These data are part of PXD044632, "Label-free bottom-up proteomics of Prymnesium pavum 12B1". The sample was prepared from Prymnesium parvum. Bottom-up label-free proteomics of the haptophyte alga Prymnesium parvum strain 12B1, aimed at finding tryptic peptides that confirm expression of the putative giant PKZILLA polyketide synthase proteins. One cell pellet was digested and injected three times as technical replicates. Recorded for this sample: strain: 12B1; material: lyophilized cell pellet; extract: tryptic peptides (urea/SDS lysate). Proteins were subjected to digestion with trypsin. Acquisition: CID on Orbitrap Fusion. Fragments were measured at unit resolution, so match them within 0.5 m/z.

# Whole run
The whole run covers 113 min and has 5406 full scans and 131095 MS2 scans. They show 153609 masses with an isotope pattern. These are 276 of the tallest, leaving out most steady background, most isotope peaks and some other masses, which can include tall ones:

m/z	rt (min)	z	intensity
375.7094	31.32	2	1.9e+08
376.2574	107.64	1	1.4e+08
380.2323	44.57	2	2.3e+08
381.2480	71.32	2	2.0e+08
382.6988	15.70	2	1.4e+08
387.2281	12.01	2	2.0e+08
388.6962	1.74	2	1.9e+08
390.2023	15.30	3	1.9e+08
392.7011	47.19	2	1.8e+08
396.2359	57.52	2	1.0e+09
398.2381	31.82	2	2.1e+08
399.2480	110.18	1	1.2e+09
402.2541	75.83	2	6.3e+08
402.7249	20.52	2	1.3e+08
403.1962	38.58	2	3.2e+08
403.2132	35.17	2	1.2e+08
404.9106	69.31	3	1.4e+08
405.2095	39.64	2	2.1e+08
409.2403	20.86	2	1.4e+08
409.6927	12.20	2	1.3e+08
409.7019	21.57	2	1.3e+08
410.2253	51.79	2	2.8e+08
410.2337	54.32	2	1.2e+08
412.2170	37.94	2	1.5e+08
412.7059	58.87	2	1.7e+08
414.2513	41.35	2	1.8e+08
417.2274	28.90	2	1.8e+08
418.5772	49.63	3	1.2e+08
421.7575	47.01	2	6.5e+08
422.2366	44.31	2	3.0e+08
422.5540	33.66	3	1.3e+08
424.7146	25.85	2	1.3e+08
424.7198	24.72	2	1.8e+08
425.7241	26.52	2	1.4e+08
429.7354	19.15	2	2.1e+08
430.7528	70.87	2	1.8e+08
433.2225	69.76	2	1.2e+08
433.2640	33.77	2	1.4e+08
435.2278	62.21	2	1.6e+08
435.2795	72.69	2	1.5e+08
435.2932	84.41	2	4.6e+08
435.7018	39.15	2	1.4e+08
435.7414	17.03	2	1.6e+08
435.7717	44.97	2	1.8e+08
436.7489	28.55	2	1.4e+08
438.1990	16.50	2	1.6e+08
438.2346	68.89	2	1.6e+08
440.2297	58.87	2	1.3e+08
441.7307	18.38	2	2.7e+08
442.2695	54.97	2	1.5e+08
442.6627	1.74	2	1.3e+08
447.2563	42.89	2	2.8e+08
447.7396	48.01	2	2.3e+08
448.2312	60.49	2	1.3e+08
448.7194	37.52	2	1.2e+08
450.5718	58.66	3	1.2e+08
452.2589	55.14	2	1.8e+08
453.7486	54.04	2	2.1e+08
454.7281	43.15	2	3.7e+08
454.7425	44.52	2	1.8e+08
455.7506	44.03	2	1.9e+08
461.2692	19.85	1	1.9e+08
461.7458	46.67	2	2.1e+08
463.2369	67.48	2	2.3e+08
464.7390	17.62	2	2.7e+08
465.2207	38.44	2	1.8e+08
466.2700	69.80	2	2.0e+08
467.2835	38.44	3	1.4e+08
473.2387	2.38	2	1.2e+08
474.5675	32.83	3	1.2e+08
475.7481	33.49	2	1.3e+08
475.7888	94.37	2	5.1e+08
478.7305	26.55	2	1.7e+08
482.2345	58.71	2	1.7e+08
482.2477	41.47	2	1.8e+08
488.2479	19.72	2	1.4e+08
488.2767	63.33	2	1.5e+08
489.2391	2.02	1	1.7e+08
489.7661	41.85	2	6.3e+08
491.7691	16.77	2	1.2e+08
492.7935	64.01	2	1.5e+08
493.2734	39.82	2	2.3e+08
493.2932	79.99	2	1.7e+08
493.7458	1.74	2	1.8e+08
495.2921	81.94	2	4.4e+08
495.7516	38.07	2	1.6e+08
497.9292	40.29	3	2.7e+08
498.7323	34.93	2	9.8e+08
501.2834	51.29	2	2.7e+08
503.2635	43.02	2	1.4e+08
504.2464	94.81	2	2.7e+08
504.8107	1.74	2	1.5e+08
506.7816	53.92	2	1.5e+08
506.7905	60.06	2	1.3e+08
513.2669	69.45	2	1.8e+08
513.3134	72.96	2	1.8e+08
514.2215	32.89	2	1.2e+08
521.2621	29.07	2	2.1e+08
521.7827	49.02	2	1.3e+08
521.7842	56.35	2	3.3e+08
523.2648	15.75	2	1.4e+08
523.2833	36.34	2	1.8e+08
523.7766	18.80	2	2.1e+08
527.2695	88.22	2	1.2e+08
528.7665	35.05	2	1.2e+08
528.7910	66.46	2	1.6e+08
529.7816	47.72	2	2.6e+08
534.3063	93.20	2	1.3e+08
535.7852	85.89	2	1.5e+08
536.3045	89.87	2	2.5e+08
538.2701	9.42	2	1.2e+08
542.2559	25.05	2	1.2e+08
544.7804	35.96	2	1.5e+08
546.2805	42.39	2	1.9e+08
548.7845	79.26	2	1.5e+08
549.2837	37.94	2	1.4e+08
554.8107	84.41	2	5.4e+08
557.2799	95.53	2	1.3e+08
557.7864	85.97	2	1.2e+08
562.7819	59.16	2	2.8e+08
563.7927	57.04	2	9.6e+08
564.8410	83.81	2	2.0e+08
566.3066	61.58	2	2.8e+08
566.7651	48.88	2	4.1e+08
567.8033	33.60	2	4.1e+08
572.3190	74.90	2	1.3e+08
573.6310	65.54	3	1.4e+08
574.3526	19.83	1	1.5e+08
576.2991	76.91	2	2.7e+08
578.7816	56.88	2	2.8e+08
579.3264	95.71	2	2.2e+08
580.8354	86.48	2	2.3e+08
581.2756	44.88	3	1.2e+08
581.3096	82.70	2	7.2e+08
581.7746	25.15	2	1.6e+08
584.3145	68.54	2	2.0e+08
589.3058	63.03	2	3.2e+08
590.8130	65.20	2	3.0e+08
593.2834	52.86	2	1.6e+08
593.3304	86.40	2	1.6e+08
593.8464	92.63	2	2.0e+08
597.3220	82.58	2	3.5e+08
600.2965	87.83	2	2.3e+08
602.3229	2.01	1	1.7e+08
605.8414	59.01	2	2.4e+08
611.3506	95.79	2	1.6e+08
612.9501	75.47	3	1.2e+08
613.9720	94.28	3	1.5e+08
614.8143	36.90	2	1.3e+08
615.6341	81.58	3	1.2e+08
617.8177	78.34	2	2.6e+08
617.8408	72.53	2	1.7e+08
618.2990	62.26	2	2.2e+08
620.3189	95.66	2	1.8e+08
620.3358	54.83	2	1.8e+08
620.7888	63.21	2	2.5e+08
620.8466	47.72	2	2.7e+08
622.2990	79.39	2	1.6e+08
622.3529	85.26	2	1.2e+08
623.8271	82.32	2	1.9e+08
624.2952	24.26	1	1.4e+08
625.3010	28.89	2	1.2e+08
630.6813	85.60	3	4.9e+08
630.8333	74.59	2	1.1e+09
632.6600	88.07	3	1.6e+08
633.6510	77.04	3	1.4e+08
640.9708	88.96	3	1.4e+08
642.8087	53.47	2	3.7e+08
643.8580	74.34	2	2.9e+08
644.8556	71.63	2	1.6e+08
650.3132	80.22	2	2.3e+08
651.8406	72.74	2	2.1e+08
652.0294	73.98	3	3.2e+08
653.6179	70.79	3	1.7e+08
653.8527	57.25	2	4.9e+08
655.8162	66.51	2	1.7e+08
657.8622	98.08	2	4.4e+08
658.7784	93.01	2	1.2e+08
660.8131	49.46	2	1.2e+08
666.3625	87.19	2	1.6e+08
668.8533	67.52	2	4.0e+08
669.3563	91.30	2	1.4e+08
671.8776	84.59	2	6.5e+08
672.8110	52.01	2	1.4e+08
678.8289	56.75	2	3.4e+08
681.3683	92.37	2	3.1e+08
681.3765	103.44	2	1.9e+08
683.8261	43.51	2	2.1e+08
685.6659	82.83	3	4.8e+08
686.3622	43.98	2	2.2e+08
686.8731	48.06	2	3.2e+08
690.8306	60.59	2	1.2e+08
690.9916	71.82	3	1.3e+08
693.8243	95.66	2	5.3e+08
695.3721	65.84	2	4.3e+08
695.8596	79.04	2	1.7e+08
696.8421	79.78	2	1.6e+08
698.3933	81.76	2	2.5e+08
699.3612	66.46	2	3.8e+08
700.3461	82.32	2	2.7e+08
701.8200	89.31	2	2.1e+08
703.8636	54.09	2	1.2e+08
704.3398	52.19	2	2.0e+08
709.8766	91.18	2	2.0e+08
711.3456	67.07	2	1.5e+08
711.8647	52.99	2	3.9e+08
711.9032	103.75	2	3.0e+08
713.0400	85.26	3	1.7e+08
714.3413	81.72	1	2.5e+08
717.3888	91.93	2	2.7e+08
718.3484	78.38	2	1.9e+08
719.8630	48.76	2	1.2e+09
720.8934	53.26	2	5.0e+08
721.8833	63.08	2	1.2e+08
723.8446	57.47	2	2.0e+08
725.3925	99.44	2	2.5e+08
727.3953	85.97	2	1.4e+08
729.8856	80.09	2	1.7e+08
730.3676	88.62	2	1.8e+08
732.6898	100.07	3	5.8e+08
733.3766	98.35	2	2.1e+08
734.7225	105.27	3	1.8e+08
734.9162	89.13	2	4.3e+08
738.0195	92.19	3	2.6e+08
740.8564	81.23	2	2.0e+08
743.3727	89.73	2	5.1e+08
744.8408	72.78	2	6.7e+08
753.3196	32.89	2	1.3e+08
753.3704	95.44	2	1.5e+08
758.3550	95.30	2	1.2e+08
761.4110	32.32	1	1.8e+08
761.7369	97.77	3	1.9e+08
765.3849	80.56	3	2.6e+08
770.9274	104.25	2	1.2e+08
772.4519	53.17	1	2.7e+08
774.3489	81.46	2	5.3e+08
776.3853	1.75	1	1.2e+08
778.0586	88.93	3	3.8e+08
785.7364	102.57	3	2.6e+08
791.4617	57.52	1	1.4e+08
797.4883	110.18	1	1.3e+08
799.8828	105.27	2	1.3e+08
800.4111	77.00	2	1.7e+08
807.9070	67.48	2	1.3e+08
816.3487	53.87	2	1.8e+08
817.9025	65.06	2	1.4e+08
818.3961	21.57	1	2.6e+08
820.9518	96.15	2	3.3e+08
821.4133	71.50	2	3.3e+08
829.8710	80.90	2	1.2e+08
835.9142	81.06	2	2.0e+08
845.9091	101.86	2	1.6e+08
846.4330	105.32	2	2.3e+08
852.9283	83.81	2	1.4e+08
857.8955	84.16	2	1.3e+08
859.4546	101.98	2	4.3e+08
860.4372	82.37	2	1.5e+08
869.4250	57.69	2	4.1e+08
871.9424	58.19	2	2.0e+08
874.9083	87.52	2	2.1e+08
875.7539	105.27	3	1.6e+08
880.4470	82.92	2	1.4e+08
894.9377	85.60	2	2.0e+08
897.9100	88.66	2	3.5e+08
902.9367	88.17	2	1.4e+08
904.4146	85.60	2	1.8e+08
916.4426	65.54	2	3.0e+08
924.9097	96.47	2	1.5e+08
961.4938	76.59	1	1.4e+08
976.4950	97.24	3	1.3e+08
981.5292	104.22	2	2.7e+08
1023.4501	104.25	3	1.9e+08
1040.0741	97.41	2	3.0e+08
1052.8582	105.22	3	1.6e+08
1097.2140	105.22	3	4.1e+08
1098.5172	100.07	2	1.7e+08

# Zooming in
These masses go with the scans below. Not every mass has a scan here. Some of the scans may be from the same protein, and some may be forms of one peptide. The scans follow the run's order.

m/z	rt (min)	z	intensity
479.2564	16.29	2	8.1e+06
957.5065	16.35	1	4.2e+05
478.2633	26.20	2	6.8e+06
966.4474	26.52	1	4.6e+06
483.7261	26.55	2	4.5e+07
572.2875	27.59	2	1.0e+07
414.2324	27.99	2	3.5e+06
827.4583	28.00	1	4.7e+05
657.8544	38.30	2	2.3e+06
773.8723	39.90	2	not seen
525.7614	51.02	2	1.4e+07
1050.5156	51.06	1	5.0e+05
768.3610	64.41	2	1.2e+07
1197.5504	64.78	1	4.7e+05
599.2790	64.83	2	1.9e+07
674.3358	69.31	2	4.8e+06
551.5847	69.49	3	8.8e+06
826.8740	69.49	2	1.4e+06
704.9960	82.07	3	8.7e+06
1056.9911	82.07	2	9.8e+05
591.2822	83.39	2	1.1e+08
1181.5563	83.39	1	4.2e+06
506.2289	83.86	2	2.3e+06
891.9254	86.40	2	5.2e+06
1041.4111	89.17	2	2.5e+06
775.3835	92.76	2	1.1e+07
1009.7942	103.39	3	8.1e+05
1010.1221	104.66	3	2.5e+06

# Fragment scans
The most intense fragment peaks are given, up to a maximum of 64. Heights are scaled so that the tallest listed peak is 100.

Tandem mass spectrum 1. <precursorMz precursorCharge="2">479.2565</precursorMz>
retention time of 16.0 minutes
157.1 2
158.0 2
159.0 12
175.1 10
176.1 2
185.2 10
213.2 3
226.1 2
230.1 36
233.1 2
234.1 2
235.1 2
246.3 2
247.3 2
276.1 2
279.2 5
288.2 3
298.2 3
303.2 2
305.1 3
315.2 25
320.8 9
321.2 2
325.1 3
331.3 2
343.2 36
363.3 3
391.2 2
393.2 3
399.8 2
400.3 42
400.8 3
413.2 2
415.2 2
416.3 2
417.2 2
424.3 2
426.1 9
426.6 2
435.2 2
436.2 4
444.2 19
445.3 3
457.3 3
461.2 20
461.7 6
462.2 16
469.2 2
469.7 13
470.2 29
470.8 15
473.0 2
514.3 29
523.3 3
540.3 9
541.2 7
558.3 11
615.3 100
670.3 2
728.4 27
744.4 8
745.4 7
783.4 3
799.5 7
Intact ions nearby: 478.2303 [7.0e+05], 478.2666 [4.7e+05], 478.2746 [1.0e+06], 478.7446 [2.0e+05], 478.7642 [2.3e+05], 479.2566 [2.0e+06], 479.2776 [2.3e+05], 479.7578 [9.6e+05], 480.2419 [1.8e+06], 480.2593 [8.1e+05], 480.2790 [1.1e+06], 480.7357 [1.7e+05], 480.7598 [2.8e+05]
Top hit: TGAITNPQR (confidence 0.99)
Protein: Multifunctional fusion protein (AB1Y20_019795, A0AB34JV15)
Matched peaks: y5 (615.3); y3 (400.3); b3 (230.1); b4 (343.2); y4 (514.3); precursor-H2O²⁺ (470.2); y6 (728.4); a4 (315.2); b5 (444.2); b2 (159.0); b6 (558.3); y1 (175.1); b6-H2O (540.3); y7 (799.5); b8 (783.4); b5 isotope (445.3); b4-H2O (325.1); a5 (416.3); y2 (303.2); y1-H2O (157.1)

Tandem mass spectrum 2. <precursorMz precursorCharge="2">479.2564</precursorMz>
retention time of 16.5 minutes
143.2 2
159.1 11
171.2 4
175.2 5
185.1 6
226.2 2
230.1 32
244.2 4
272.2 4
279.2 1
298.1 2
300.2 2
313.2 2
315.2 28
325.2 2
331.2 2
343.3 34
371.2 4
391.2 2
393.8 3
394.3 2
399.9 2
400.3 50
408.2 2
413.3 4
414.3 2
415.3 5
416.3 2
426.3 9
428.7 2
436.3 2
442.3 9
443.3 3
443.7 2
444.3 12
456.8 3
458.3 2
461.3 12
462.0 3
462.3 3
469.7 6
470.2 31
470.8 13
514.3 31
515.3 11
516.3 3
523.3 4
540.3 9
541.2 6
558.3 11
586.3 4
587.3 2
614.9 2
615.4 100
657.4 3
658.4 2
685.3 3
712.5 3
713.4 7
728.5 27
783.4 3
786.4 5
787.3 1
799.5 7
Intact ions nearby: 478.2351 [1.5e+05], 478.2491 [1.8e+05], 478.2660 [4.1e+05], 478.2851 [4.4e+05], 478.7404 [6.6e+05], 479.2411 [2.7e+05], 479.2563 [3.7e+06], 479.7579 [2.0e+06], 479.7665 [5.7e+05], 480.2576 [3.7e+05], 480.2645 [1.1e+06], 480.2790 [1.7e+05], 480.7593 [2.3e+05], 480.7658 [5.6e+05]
The same precursor as scan 1. Shared peaks include that scan's b6, b8, y1, y3, y4, y5, y6 and y7.
Top hit: TGAITNPQR (confidence 0.99)
Protein: Multifunctional fusion protein (AB1Y20_019795, A0AB34JV15)
Matched peaks: y5 (615.4); y3 (400.3); b4 (343.3); b3 (230.1); precursor-H2O²⁺ (470.2); y4 (514.3); a4 (315.2); y6 (728.5); b5 (444.3); y4 isotope (515.3); b2 (159.1); b6 (558.3); b5-H2O (426.3); b6-H2O (540.3); y7 (799.5); y1 (175.2); b8 (783.4); b4-H2O (325.2)

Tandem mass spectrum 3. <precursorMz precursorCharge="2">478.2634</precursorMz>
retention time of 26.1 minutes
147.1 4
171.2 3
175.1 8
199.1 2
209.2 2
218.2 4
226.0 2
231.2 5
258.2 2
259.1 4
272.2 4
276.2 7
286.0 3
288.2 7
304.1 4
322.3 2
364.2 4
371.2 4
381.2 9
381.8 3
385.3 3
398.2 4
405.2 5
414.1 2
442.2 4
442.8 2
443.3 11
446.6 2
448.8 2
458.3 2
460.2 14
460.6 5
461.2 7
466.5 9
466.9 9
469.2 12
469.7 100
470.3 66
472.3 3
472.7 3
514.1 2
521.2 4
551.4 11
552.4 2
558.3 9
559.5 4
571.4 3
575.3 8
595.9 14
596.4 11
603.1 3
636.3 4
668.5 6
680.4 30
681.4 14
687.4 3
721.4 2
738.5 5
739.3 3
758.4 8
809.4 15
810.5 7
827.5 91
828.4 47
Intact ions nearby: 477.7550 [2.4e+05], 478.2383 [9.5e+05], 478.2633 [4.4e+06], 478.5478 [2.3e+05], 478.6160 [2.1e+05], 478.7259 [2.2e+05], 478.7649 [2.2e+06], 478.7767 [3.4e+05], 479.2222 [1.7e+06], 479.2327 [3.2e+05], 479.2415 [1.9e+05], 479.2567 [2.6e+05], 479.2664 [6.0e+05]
Top hit: KFEAVYAK (confidence 0.99)
Protein: Multifunctional fusion protein (AB1Y20_019795, A0AB34JV15)
Matched peaks: precursor-H2O²⁺ (469.7); y7 (827.5); y7 isotope (828.4); y6 (680.4); b7 (809.4); y6 isotope (681.4); y5 (551.4); y3 (381.2); b5-NH3 (558.3); b5 (575.3); b2 (276.2); b3 (405.2); b6 (738.5); y3-NH3 (364.2); y2 (218.2); y1 (147.1); b5-NH3 isotope (559.5); b2-NH3 (259.1); b6-NH3 (721.4); y5 isotope (552.4); b4-H2O (458.3); b2-H2O (258.2)

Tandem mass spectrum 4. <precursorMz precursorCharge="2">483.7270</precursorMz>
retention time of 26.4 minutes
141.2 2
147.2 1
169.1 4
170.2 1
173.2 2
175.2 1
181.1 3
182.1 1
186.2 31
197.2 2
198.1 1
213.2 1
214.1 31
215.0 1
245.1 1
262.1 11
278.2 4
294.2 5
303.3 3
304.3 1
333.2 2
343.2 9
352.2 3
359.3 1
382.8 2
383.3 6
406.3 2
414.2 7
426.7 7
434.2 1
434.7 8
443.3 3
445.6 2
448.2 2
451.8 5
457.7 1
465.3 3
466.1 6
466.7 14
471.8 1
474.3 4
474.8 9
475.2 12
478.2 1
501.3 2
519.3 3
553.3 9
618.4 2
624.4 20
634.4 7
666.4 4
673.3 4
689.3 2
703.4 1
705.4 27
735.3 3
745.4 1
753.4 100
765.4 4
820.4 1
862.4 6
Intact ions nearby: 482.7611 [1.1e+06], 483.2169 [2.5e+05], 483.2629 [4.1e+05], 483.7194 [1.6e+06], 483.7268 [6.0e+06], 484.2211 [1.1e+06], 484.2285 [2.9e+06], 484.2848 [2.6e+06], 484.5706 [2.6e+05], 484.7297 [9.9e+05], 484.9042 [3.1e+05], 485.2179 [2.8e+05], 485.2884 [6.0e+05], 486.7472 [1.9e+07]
Top hit: NVEASGDFK (confidence 0.99)
Protein: Multifunctional fusion protein (AB1Y20_019795, A0AB34JV15)
Matched peaks: y7 (753.4); b2 (214.1); a2 (186.2); y6 (624.4); b3 (343.2); precursor-H2O²⁺ (474.8); y5 (553.3); y8²⁺ (426.7); b4 (414.2); y2 (294.2); b7 (673.3); y7-H2O (735.3); y4-H2O (448.2); b5 (501.3); b8 (820.4); y1 (147.2)

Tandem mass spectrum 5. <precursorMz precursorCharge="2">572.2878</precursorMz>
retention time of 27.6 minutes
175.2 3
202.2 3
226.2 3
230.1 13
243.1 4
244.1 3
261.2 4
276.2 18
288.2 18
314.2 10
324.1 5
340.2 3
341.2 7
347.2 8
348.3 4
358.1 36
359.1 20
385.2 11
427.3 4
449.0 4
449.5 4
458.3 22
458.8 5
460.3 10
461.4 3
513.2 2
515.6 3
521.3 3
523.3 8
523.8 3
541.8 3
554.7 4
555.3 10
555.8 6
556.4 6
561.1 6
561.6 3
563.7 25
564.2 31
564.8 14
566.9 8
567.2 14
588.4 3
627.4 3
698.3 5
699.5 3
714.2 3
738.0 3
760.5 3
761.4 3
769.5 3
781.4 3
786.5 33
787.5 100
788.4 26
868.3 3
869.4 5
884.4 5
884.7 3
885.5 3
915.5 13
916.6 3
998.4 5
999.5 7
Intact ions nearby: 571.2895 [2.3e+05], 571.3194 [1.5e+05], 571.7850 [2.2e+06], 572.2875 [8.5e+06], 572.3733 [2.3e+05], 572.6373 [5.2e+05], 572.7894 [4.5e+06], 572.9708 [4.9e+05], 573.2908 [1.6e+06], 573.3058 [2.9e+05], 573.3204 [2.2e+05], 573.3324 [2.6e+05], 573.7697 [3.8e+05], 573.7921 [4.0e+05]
Top hit: NDQPTQLATR (confidence 0.99)
Protein: Multifunctional fusion protein (AB1Y20_019795, A0AB34JV15)
Matched peaks: b3 (358.1); y7 (786.5); precursor-NH3²⁺ (564.2); y2 (276.2); b2 (230.1); y4 (460.3); y3 (347.2); b3-NH3 (341.2); a4 (427.3); y1 (175.2); y5 (588.4); y4 isotope (461.4); b3-H2O (340.2); a2 (202.2); b8 (868.3)

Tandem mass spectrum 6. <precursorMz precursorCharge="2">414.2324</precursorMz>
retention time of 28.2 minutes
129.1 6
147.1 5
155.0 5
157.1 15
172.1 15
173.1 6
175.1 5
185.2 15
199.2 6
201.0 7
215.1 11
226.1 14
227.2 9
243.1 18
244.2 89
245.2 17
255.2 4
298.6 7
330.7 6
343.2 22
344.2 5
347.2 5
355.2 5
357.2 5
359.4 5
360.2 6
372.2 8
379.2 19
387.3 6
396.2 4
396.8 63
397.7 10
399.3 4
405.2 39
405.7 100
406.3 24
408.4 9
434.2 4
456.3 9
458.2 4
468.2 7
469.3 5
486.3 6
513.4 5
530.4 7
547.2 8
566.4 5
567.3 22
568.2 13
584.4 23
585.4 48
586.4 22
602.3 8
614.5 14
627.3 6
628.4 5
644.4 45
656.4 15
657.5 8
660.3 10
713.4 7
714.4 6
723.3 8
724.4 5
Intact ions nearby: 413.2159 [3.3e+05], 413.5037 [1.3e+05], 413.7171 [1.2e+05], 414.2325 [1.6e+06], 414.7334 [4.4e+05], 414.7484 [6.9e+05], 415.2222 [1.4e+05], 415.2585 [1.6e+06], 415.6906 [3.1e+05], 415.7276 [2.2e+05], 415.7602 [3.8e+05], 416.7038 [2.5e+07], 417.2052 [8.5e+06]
Top hit: NGAELVPK (confidence 0.99)
Protein: Multifunctional fusion protein (AB1Y20_019795, A0AB34JV15)
Matched peaks: y2 (244.2); y5 (585.4); precursor-H2O²⁺ (405.2); b6 (584.4); y5 isotope (586.4); y3 (343.2); b6-NH3 (567.3); b3 (243.1); b2 (172.1); y6 (656.4); b3-NH3 or y2-H2O (226.1); a3 (215.1); y4 (456.3); y6 isotope (657.5); b4 (372.2); b5-NH3 (468.2); y7 (713.4); y1-H2O (129.1); y7²⁺ (357.2); b2-NH3 (155.0); y1 (147.1); b4-NH3 (355.2)

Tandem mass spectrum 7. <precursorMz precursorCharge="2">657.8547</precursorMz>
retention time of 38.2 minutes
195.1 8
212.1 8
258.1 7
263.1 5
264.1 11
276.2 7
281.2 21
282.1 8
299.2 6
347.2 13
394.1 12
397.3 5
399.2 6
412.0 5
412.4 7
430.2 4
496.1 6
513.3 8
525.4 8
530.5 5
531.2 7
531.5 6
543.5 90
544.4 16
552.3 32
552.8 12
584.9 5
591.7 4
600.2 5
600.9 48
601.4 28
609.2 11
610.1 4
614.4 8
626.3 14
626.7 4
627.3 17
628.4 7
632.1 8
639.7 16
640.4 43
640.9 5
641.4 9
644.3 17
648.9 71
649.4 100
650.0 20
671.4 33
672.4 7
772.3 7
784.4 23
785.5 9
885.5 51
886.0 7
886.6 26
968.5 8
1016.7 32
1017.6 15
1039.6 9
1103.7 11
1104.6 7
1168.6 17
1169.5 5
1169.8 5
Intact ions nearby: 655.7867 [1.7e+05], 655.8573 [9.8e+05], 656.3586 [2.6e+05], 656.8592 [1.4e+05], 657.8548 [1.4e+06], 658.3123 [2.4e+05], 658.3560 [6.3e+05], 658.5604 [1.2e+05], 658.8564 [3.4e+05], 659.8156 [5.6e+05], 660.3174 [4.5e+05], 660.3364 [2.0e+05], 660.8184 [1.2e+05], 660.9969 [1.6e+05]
Top hit: NPSMTLKPVAEK (confidence 0.99)
Protein: Multifunctional fusion protein (AB1Y20_019795, A0AB34JV15)
Matched peaks: y5 (543.5); precursor-H2O²⁺ (648.9); y8 (885.5); y11²⁺ (600.9); y6 (671.4); y9 (1016.7); y10²⁺ (552.3); y7 (784.4); b3-H2O (281.2); b6-NH3 (627.3); b6 (644.3); b11 (1168.6); y5 isotope (544.4); y9 isotope (1017.6); b6-H2O (626.3); y3 (347.2); y10 (1103.7); y7 isotope (785.5); b10 (1039.6); b5-H2O (513.3); b2 (212.1); b2-NH3 (195.1); y5-H2O (525.4); b9 (968.5); b7 (772.3); b5 (531.2); y6 isotope (672.4); b6-NH3 isotope (628.4); y2-H2O (258.1); y2 (276.2); y10 isotope (1104.6); b3 (299.2); b11 isotope (1169.5); b4 (430.2)

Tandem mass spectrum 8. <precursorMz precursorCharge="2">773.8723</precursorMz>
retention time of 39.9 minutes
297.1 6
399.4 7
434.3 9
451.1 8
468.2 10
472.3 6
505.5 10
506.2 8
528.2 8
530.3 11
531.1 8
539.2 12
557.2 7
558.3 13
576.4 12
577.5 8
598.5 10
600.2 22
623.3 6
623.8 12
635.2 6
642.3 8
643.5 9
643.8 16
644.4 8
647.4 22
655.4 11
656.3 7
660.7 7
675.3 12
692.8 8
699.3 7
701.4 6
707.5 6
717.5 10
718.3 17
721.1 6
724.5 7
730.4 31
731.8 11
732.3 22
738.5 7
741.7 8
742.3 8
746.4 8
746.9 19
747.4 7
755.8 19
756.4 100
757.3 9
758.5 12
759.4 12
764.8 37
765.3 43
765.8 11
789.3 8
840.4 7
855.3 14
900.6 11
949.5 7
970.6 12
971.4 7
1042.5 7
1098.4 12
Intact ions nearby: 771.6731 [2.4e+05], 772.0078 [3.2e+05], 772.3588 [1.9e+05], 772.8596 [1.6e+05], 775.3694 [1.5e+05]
Top hit: IFSTQDHAAAAC(cam)VR (confidence 0.99)
Protein: Multifunctional fusion protein (AB1Y20_019795, A0AB34JV15)
Matched peaks: precursor-H2O²⁺ (765.3); y6 (647.4); y7 (718.3); y8 (855.3); y5-H2O (558.3); y5 (576.4); y10 (1098.4); b6-NH3 (675.3); y9 (970.6); b8 (900.6); y4 (505.5); y13²⁺ (717.5); y3 (434.3); b10 (1042.5); y7-NH3 (701.4)

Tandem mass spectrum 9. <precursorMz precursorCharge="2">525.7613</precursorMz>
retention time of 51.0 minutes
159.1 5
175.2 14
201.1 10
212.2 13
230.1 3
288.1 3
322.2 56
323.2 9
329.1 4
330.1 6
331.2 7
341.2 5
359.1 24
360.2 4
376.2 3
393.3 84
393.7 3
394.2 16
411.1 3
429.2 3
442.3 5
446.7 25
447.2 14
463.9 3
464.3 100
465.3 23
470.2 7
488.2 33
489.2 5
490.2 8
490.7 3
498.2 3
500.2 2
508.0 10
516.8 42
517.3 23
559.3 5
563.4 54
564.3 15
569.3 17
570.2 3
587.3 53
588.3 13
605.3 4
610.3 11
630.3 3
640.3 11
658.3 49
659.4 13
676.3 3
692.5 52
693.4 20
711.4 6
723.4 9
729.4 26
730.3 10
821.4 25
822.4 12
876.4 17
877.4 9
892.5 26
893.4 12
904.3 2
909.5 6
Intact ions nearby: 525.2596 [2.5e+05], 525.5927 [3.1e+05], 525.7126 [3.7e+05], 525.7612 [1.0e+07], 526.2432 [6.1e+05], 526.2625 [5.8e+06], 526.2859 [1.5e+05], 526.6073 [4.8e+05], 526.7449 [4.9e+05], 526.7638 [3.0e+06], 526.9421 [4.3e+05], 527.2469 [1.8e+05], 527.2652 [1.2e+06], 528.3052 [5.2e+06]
Top hit: ASAEEVAAFR (confidence 0.99)
Protein: Multifunctional fusion protein (AB1Y20_019795, A0AB34JV15)
Matched peaks: y4 (464.3); y3 (393.3); y2 (322.2); y5 (563.4); b6 (587.3); y6 (692.5); b7 (658.3); precursor-H2O²⁺ (516.8); b5 (488.2); y8 (892.5); b8 (729.4); y8²⁺ (446.7); y7 (821.4); b4 (359.1); y4 isotope (465.3); y6 isotope (693.4); b9 (876.4); b6-H2O (569.3); y5 isotope (564.3); y1 (175.2); b6 isotope (588.3); b7 isotope (659.4); b3-H2O (212.2); y8 isotope (893.4); y7 isotope (822.4); b7-H2O (640.3); b8 isotope (730.3); b9 isotope (877.4); b5-H2O (470.2); a4 (331.2); b8-H2O (711.4); b5 isotope (489.2); b4-H2O (341.2); a6 (559.3); b2 (159.1); b4 isotope (360.2); b3 (230.1); b6-H2O isotope (570.2); y3-NH3 (376.2)

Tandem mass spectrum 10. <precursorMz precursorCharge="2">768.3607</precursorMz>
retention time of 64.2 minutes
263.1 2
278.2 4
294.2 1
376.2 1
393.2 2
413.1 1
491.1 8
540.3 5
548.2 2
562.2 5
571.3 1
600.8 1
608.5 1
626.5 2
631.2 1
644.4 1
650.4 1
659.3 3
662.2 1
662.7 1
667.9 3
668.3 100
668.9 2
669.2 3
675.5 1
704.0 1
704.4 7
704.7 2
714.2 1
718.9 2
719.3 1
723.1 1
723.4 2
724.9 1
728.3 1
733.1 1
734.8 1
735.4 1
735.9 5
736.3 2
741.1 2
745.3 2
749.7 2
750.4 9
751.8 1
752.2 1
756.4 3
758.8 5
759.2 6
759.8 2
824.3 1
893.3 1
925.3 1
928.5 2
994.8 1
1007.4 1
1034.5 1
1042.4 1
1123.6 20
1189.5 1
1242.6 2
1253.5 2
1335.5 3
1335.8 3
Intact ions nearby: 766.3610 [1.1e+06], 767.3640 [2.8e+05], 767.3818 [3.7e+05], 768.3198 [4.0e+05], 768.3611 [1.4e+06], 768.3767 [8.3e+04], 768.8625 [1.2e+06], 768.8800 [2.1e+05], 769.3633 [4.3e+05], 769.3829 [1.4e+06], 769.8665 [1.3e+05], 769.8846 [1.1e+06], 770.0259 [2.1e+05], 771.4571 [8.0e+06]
Top hit: SLPDPTTTDNAEFK (confidence 0.99)
Protein: Multifunctional fusion protein (AB1Y20_019795, A0AB34JV15)
Matched peaks: y12²⁺ (668.3); y10 (1123.6); y10²⁺ (562.2); y12 (1335.5); y12-H2O²⁺ (659.3)

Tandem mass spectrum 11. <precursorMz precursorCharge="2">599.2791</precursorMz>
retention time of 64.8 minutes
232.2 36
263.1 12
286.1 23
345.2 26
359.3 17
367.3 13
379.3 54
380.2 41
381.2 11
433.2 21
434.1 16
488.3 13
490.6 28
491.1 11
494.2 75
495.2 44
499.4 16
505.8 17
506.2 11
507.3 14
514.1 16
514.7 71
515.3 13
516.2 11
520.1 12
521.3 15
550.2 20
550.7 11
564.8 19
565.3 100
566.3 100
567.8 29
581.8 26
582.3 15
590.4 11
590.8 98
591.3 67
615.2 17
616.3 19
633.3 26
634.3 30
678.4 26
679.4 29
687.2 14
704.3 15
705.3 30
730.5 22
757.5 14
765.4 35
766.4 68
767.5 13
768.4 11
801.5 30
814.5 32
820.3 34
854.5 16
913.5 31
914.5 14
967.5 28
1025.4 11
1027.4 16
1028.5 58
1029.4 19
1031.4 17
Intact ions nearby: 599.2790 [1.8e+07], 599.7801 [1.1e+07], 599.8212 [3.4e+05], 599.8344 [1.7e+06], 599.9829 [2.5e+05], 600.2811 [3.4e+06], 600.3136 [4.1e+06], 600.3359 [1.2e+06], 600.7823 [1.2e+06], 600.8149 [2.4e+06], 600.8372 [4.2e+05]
Top hit: VADM(ox)SLADFGR (confidence 0.99)
Protein: Multifunctional fusion protein (AB1Y20_019795, A0AB34JV15)
Matched peaks: y5 (565.3); y4 (494.2); y3 (379.3); y2 (232.2); y7 (765.4); y6 (678.4); b6 (633.3); b3 (286.1); b4 (433.2); b6-H2O (615.2); y9 (1027.4); b7 (704.3); precursor-H2O²⁺ (590.4)

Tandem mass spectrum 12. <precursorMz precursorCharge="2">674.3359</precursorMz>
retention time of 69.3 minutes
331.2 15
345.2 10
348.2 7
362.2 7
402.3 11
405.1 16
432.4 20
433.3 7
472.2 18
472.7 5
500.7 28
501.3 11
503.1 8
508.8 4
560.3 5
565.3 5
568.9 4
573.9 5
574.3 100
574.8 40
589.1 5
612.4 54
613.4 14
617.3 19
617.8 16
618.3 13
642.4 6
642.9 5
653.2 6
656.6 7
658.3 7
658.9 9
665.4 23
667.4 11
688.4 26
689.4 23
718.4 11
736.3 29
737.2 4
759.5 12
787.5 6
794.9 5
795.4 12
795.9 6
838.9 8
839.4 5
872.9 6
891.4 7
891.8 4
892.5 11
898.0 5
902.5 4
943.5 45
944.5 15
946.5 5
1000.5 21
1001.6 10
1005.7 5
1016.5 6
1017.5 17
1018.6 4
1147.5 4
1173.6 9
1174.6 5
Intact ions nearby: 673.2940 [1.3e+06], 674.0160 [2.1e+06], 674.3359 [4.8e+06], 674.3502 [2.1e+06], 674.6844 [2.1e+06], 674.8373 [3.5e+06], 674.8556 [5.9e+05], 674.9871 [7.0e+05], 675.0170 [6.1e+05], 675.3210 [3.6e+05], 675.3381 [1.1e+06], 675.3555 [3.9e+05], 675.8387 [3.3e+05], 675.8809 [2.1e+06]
Top hit: AEFGPSM(ox)PLAGVR (confidence 0.99)
Protein: Multifunctional fusion protein (AB1Y20_019795, A0AB34JV15)
Matched peaks: y11²⁺ (574.3); y6 (612.4); y9 (943.5); b7 (736.3); y10²⁺ (500.7); precursor-H2O²⁺ (665.4); y10 (1000.5); y9²⁺ (472.2); b10 (1017.5); b4 (405.1); y3 (331.2); y9 isotope (944.5); y6 isotope (613.4); y7 (759.5); y4 (402.3); b7-H2O (718.4); y10 isotope (1001.6); b12 (1173.6); b3 (348.2); b9 (946.5); b12 isotope (1174.6); b7 isotope (737.2); b10 isotope (1018.6); y11 (1147.5)

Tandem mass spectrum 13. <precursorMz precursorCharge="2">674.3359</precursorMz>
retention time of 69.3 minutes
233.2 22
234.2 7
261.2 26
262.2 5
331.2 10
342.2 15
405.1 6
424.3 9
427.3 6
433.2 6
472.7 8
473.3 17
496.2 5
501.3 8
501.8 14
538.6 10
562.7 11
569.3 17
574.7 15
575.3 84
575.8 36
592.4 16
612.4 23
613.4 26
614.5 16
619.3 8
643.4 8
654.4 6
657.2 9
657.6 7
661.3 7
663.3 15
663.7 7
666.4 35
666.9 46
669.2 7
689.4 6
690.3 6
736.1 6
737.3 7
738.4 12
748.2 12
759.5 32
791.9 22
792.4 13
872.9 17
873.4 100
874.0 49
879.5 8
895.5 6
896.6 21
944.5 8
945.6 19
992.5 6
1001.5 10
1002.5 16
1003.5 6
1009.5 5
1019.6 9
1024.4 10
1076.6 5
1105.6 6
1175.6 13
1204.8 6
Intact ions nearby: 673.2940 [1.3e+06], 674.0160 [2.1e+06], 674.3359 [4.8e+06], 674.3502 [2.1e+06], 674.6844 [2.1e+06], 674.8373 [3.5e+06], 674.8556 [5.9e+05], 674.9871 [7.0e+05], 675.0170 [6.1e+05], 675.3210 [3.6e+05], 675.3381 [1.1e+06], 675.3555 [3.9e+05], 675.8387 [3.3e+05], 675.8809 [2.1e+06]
Same precursor as scan 12 and at about the same time. The peaks in common include that scan's b4, b7, y3, y6 and y7.
Top hit: AEFGPSM(ox)PLAGVR (confidence 0.90)
Protein: Multifunctional fusion protein (AB1Y20_019795, A0AB34JV15)
Matched peaks: y7 (759.5); y6 (612.4); y3 (331.2); b4 (405.1); b7 (736.1)

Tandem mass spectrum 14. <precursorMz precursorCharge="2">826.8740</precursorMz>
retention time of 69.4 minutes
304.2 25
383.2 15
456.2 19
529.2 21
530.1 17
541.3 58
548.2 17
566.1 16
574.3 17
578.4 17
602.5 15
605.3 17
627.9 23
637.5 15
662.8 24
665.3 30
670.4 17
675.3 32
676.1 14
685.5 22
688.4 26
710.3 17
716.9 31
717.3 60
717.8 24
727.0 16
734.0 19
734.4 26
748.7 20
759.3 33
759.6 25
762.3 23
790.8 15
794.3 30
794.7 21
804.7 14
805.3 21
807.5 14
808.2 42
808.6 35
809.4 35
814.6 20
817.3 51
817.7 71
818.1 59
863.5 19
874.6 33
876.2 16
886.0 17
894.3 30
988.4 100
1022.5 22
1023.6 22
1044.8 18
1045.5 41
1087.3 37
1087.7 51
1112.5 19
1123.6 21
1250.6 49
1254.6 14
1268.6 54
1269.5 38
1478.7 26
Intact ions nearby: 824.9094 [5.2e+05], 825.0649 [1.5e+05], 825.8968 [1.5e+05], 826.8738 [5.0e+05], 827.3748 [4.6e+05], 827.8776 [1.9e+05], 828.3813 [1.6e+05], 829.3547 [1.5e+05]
Top hit: MGDVYVNDAFGTAHR (confidence 0.99)
Protein: Multifunctional fusion protein (AB1Y20_019795, A0AB34JV15)
Matched peaks: y9 (988.4); precursor-H2O²⁺ (817.7); y5 (541.3); y10 (1087.7); y11 (1250.6); y8 (874.6); y7 (759.3); y12²⁺ (675.3); b8 (894.3); b6 (665.3); b14 (1478.7); y6 (688.4); b3 (304.2); b7-NH3 (762.3); b10 (1112.5); b5-H2O (548.2); y6-H2O (670.4); b5 (566.1); y3 (383.2); a6 (637.5)

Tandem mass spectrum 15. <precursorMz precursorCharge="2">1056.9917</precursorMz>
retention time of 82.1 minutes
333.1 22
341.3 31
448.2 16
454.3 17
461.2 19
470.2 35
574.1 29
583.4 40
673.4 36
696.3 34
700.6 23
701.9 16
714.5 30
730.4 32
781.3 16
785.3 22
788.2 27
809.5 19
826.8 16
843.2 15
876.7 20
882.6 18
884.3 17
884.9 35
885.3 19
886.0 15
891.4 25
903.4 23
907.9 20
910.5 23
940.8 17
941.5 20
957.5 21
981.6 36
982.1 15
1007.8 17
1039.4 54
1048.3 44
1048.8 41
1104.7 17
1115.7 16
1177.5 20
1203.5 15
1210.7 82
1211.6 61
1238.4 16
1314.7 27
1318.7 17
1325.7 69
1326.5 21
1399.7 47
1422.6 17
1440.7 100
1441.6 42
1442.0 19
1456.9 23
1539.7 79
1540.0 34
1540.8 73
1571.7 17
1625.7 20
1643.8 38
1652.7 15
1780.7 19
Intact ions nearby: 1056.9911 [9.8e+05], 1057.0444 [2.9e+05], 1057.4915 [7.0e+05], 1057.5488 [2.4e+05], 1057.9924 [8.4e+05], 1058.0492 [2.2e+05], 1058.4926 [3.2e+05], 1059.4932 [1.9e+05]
Top hit: GC(cam)DQIVDDGGDATLLLHEGK (confidence 0.99)
Protein: Multifunctional fusion protein (AB1Y20_019795, A0AB34JV15)
Matched peaks: y14 (1440.7); y12 (1210.7); y15 (1539.7); y13 (1325.7); y12 isotope (1211.6); b14-H2O (1399.7); precursor-H2O²⁺ (1048.3); y14 isotope (1441.6); y5 (583.4); b16 (1643.8); y9 (981.6); b6 (673.4); y4 (470.2); y6 (696.3); b5 (574.1); b7 (788.2); y17²⁺ or b17²⁺ (891.4); y8 (910.5); b8 (903.4); b3 or y3 (333.1); y13 isotope (1326.5); b16-H2O (1625.7); b8-H2O (885.3); y7 (809.5); b17 or y17 (1780.7); b4 (461.2); y14-H2O (1422.6); y16²⁺ (826.8); y16 (1652.7); b12 (1203.5)

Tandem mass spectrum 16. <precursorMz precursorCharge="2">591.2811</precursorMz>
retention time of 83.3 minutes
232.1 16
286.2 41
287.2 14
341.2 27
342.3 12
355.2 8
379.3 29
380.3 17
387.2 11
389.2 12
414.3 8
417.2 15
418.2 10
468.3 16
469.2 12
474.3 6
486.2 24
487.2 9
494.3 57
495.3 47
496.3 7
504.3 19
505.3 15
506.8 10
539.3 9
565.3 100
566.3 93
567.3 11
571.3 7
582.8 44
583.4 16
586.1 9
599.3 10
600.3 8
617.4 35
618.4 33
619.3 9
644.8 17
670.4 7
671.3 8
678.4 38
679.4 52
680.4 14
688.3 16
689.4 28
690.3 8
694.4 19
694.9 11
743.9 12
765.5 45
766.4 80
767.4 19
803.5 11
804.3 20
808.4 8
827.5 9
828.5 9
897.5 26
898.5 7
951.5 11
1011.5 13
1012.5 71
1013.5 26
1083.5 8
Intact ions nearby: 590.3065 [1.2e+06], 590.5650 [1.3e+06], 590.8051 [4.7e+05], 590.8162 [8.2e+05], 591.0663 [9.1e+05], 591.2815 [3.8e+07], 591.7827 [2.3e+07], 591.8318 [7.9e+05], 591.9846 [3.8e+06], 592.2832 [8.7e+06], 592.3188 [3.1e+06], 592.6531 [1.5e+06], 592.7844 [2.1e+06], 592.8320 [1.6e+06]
Compared with scan 11, this peptide measures about 16.00 Da lighter. The peaks in common include that scan's b3, y2, y3, y4, y5, y6 and y7. Moved by the same mass: that scan's b4 to 417.2, b6 to 617.4, b7 to 688.3, y9 to 1011.5.
Top hit: VADMSLADFGR (confidence 0.99)
Protein: Multifunctional fusion protein (AB1Y20_019795, A0AB34JV15)
Matched peaks: y5 (565.3); y4 (494.3); y7 (765.5); b3 (286.2); y6 (678.4); b6 (617.4); y3 (379.3); b5-H2O (486.2); b5 (504.3); b7 (688.3); y2 (232.1); b4 (417.2); y9 (1011.5); a4 (389.2); b8 (803.5); b6-H2O (599.3); b5-H2O isotope (487.2); b7-NH3 (671.3); b7-H2O (670.4)

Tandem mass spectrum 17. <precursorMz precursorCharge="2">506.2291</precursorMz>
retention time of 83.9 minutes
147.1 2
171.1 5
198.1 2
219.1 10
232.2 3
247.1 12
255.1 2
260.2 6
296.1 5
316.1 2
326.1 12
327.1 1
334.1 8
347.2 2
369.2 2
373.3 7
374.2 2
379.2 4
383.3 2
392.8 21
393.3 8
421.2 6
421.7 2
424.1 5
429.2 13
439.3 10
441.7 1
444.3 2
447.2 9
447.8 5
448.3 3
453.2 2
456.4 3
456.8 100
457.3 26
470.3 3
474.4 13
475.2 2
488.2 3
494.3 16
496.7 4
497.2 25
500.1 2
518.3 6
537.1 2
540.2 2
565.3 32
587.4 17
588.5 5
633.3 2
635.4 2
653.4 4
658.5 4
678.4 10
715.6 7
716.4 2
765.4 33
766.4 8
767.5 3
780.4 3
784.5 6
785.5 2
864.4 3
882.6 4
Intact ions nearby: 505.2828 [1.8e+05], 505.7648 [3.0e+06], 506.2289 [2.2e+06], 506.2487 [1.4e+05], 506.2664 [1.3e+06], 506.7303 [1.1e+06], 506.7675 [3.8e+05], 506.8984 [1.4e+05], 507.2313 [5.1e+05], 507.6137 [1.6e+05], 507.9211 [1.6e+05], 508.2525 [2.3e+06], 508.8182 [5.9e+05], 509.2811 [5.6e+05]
Relative to scan 16, the neutral mass is about 170.10 Da lighter. The peaks in common include scan 16's y2, y3, y4, y5, y6 and y7. Shifted by that mass: scan 16's b4 to 247.1 (b2 here), b5 to 334.1 (b3 here), b6 to 447.2 (b4 here), b7 to 518.3 (b5 here), b8 to 633.3 (b6 here).
Top hit: DMSLADFGR (confidence 0.99)
Protein: Multifunctional fusion protein (AB1Y20_019795, A0AB34JV15)
Matched peaks: y7 (765.4); y5 (565.3); precursor-H2O²⁺ (497.2); y4 (494.3); b4-H2O (429.2); b2 (247.1); y6 (678.4); a2 (219.1); b4 (447.2); b3 (334.1); y7 isotope (766.4); b5 (518.3); y3 (379.2); y2 (232.2); b7 (780.4); b3-H2O (316.1); b6 (633.3)

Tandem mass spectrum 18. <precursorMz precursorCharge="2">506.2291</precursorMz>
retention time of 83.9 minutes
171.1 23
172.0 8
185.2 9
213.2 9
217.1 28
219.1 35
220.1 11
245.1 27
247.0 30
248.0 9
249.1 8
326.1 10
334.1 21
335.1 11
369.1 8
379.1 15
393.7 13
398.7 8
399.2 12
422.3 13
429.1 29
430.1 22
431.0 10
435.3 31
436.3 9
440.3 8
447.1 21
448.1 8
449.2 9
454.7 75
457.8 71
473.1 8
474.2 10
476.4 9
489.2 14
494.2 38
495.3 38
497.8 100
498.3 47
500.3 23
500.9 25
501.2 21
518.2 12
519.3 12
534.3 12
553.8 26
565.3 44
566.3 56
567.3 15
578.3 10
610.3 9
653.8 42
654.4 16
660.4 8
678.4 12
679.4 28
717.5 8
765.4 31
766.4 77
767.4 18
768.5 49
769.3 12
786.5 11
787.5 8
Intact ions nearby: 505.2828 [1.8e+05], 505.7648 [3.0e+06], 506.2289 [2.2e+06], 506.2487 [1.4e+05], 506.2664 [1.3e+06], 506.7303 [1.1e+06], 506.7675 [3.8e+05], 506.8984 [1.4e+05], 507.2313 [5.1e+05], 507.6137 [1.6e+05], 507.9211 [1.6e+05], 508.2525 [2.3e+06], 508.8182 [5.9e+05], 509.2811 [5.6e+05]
The same precursor as scan 17 and at about the same time. Recurring here: scan 17's b3, b4, b5, y3, y4, y5, y6 and y7.
Top hit: DMSLADFGR (confidence 0.99)
Protein: Multifunctional fusion protein (AB1Y20_019795, A0AB34JV15)
Matched peaks: y5 (565.3); y4 (494.2); a2 (219.1); y7 (765.4); b2 (247.0); b4-H2O (429.1); b5-H2O (500.3); b3 (334.1); b4 (447.1); y3 (379.1); b5 (518.2); y6 (678.4); b4 isotope (448.1); y6-H2O (660.4)

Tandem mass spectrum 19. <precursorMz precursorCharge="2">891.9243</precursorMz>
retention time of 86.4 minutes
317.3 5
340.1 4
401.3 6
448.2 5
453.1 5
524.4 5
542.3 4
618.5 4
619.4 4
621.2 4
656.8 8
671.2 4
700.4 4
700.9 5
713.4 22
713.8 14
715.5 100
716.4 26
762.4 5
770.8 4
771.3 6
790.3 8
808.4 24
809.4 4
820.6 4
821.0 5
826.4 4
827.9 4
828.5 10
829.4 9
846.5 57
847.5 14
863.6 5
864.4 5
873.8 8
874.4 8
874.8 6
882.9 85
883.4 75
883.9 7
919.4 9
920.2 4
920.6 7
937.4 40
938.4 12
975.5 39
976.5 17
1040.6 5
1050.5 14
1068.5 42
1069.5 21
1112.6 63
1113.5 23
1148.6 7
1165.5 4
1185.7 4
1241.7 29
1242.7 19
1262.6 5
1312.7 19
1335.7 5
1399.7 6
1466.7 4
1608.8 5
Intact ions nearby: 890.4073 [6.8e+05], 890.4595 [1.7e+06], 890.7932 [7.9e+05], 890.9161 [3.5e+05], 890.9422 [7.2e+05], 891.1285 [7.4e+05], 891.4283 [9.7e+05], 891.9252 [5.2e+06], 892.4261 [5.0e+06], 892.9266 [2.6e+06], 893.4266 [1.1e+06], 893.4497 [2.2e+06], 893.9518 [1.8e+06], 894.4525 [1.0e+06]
Top hit: ELDLAEHEMPGLMAAR (confidence 0.99)
Protein: Multifunctional fusion protein (AB1Y20_019795, A0AB34JV15)
Matched peaks: y7 (715.5); precursor-H2O²⁺ (882.9); y10 (1112.6); y8 (846.5); b9 (1068.5); b8 (937.4); y9 (975.5); y11 (1241.7); y7 isotope (716.4); b7 (808.4); y10 isotope (1113.5); y13²⁺ (713.4); b9 isotope (1069.5); y11 isotope (1242.7); y12 (1312.7); y9 isotope (976.5); b9-H2O (1050.5); y8 isotope (847.5); b8 isotope (938.4); y8-H2O (828.5); b8-H2O (919.4); b7-H2O (790.3); y12²⁺ (656.8); b10-NH3 (1148.6); y3 (317.3); b15 (1608.8); a9 (1040.6); y4 (448.2); b12 (1335.7); b5-H2O (524.4); b3-H2O (340.1); b13 (1466.7); y6 (618.5); b7 isotope (809.4); b8-H2O isotope (920.2); b5 (542.3); b10 (1165.5)

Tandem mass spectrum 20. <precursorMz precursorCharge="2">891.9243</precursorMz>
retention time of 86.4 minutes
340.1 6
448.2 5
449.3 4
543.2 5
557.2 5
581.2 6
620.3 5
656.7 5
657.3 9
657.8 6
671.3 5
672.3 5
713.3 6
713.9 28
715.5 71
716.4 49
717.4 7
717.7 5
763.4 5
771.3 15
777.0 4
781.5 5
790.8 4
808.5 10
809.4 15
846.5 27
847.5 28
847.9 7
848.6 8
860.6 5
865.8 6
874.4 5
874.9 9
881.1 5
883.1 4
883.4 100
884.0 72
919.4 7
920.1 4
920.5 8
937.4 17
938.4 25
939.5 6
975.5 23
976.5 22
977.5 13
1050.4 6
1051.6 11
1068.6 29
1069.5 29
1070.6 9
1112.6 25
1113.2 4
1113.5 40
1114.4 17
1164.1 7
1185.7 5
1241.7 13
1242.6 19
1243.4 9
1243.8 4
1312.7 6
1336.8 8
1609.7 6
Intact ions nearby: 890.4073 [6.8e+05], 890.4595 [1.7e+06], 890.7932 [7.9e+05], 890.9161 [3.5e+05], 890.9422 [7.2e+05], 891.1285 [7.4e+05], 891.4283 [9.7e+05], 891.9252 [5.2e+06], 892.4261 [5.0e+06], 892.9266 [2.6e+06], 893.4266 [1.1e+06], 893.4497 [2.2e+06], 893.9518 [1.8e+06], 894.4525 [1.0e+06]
The same precursor as scan 19 and at about the same time. Recurring here: scan 19's y4, y7, y8, y9, y10, y11, y12 and y13²⁺.
Top hit: ELDLAEHEMPGLMAAR (confidence 0.99)
Protein: Multifunctional fusion protein (AB1Y20_019795, A0AB34JV15)
Matched peaks: y7 (715.5); b9 (1068.6); y8 (846.5); y10 (1112.6); y9 (975.5); b8 (937.4); y14²⁺ (771.3); y11 (1241.7); b7 (808.5); b8-H2O (919.4); b3-H2O (340.1); b9-H2O (1050.4); y13²⁺ (713.3); y12 (1312.7); b6 (671.3); y4 (448.2); precursor-H2O²⁺ (883.1)

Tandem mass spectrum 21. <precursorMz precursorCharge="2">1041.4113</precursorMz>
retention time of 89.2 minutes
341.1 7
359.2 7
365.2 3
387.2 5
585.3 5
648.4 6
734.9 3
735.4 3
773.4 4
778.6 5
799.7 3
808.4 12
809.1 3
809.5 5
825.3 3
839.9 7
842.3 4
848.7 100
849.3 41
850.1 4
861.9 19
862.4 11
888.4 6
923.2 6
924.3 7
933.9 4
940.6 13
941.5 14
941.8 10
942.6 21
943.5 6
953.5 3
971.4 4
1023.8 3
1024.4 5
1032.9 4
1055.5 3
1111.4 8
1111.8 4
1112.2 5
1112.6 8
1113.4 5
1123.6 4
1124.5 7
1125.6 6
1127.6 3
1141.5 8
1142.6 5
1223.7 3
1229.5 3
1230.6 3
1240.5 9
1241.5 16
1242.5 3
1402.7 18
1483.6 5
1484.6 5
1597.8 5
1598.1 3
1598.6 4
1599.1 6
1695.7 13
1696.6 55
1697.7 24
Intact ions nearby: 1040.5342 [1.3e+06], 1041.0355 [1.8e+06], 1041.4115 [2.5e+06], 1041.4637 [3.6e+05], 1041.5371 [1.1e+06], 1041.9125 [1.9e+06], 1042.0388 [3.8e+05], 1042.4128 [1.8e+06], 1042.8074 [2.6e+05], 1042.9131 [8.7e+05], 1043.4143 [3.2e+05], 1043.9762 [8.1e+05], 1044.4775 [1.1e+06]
Top hit: ESGIPDGWEGMDC(cam)GPESMK (confidence 0.99)
Protein: Multifunctional fusion protein (AB1Y20_019795, A0AB34JV15)
Matched peaks: y15²⁺ (848.7); y15 (1695.7); y7 (808.4); y11 (1240.5); b11-H2O (1141.5); y10 (1111.4); a4 (359.2); y6 (648.4); y8 (923.2); y13 (1483.6); b11-H2O isotope (1142.6); y13 isotope (1484.6); b4 (387.2); b8 (842.3); b9 (971.4); y3 (365.2); b9-H2O (953.5)

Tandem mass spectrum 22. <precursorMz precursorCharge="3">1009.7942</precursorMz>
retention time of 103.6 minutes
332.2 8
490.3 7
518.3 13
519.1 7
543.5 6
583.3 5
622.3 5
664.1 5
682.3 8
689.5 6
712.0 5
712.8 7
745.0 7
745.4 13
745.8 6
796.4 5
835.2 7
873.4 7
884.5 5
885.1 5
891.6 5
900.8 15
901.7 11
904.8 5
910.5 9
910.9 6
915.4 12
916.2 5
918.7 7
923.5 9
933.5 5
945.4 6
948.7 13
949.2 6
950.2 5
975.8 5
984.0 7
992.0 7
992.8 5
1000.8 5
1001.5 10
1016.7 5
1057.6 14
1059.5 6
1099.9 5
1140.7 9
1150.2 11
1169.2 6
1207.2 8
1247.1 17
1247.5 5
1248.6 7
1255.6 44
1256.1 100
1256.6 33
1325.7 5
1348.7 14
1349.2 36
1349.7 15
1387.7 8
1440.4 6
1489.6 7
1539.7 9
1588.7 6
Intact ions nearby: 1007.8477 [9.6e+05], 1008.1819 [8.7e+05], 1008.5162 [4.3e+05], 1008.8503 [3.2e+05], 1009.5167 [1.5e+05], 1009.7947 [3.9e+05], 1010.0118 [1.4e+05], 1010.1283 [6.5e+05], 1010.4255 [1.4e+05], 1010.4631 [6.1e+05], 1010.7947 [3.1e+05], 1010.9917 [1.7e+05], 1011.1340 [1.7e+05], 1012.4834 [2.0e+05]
Against scan 15, this peptide measures about 914.39 Da heavier. The peaks in common include scan 15's y5, y8, y13 and y15.
Top hit: ALM(ox)WPDGQGC(cam)DQIVDDGGDATLLLHEGK (confidence 0.90)
Protein: Multifunctional fusion protein (AB1Y20_019795, A0AB34JV15)
Matched peaks: y24²⁺ (1255.6); b16-H2O²⁺ or b16-NH3²⁺ (900.8); b4 (518.3); y18²⁺ or y26³⁺ (948.7); b8 (915.4); y15 (1539.7); y22-H2O²⁺ (1140.7); y8 (910.5); y23²⁺ (1207.2); b3 (332.2); a4 (490.3); b20²⁺ (1059.5); y13 (1325.7); y5 (583.3); b11 (1247.5); b8 isotope (916.2)

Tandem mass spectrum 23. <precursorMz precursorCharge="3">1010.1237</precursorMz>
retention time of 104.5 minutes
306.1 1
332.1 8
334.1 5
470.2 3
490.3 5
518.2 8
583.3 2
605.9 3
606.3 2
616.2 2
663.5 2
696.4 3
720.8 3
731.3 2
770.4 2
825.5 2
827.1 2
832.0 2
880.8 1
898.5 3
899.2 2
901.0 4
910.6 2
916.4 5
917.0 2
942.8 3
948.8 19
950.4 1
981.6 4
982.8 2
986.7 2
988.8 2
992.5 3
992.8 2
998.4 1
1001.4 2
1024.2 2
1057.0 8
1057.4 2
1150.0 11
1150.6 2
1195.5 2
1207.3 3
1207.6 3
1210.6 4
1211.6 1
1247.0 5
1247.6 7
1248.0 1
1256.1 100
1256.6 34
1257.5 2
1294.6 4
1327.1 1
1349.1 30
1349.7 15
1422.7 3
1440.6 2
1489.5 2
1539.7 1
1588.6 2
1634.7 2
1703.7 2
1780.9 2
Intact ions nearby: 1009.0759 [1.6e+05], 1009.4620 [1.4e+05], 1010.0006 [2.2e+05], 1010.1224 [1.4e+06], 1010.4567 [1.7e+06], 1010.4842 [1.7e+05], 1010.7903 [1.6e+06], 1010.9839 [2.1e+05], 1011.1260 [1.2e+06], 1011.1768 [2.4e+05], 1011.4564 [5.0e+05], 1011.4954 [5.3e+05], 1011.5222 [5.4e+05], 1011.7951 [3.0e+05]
Relative to scan 15, the neutral mass is about 915.38 Da heavier. Recurring here: scan 15's y4, y5, y6, y9, y12 and y16²⁺. Moved by the same mass: that scan's b6 to 1588.6 (b14 here), b7 to 1703.7 (b15 here).
Top hit: ALM(ox)WPDGEGC(cam)DQIVDDGGDATLLLHEGK (confidence 0.99)
Protein: Multifunctional fusion protein (AB1Y20_019795, A0AB34JV15) (or a close relative)
Matched peaks: y24²⁺ (1256.1); y25²⁺ or b25²⁺ (1349.1); y26³⁺ or y18²⁺ (948.8); y22²⁺ (1150.0); b3 (332.1); b4 (518.2); y20²⁺ (1057.0); a4 (490.3); y24-H2O²⁺ (1247.0); b8 (916.4); b16-H2O²⁺ (901.0); y12 (1210.6); y9 (981.6); b8-H2O (898.5); y14²⁺ (720.8); y4 (470.2); y23²⁺ (1207.6); y12²⁺ (605.9); y6 (696.4); b14 (1588.6); y16²⁺ (827.1); y15²⁺ (770.4); y5 (583.3); y13²⁺ (663.5); y17 (1780.9); b15 (1703.7); y12 isotope (1211.6)

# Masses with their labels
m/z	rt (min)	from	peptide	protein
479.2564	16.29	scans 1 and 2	TGAITNPQR	Multifunctional fusion protein (A0AB34JV15)
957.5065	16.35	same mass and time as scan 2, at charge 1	TGAITNPQR	Multifunctional fusion protein (A0AB34JV15)
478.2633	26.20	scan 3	KFEAVYAK	Multifunctional fusion protein (A0AB34JV15)
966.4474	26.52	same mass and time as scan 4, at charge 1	NVEASGDFK	Multifunctional fusion protein (A0AB34JV15)
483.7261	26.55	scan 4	NVEASGDFK	Multifunctional fusion protein (A0AB34JV15)
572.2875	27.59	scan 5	NDQPTQLATR	Multifunctional fusion protein (A0AB34JV15)
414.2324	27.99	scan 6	NGAELVPK	Multifunctional fusion protein (A0AB34JV15)
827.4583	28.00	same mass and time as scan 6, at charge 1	NGAELVPK	Multifunctional fusion protein (A0AB34JV15)
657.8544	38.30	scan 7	NPSMTLKPVAEK	Multifunctional fusion protein (A0AB34JV15)
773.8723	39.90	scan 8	IFSTQDHAAAAC(cam)VR	Multifunctional fusion protein (A0AB34JV15)
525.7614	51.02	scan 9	ASAEEVAAFR	Multifunctional fusion protein (A0AB34JV15)
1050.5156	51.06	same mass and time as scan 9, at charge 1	ASAEEVAAFR	Multifunctional fusion protein (A0AB34JV15)
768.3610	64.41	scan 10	SLPDPTTTDNAEFK	Multifunctional fusion protein (A0AB34JV15)
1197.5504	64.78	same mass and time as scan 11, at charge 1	VADM(ox)SLADFGR	Multifunctional fusion protein (A0AB34JV15)
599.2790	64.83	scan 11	VADM(ox)SLADFGR	Multifunctional fusion protein (A0AB34JV15)
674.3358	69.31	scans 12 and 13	AEFGPSM(ox)PLAGVR	Multifunctional fusion protein (A0AB34JV15)
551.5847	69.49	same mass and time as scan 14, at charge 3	MGDVYVNDAFGTAHR	Multifunctional fusion protein (A0AB34JV15)
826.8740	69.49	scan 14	MGDVYVNDAFGTAHR	Multifunctional fusion protein (A0AB34JV15)
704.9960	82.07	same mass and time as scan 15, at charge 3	GC(cam)DQIVDDGGDATLLLHEGK	Multifunctional fusion protein (A0AB34JV15)
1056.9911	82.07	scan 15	GC(cam)DQIVDDGGDATLLLHEGK	Multifunctional fusion protein (A0AB34JV15)
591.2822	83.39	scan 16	VADMSLADFGR	Multifunctional fusion protein (A0AB34JV15)
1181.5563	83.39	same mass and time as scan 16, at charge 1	VADMSLADFGR	Multifunctional fusion protein (A0AB34JV15)
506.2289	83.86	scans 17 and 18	DMSLADFGR	Multifunctional fusion protein (A0AB34JV15)
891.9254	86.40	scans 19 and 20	ELDLAEHEMPGLMAAR	Multifunctional fusion protein (A0AB34JV15)
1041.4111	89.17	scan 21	ESGIPDGWEGMDC(cam)GPESMK	Multifunctional fusion protein (A0AB34JV15)
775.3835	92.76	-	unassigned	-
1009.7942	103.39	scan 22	ALM(ox)WPDGQGC(cam)DQIVDDGGDATLLLHEGK	Multifunctional fusion protein (A0AB34JV15)
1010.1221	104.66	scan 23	ALM(ox)WPDGEGC(cam)DQIVDDGGDATLLLHEGK	Multifunctional fusion protein (A0AB34JV15) (or a close relative)

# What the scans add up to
- Scans 1, 2, 3, 4, 5, 6, 7, 8, 9, 10, 11, 12, 13, 14, 15, 16, 17, 18, 19, 20, 21, 22 and 23: 18 peptides of Multifunctional fusion protein (AB1Y20_019795, A0AB34JV15). These scans cover residues 31-39, 72-83, 159-168, 174-188, 281-288, 314-342, 443-462, 464-492, 524-537, 561-596 and 599-612 of its 926 residues. 1 of the peptides could also come from a close relative.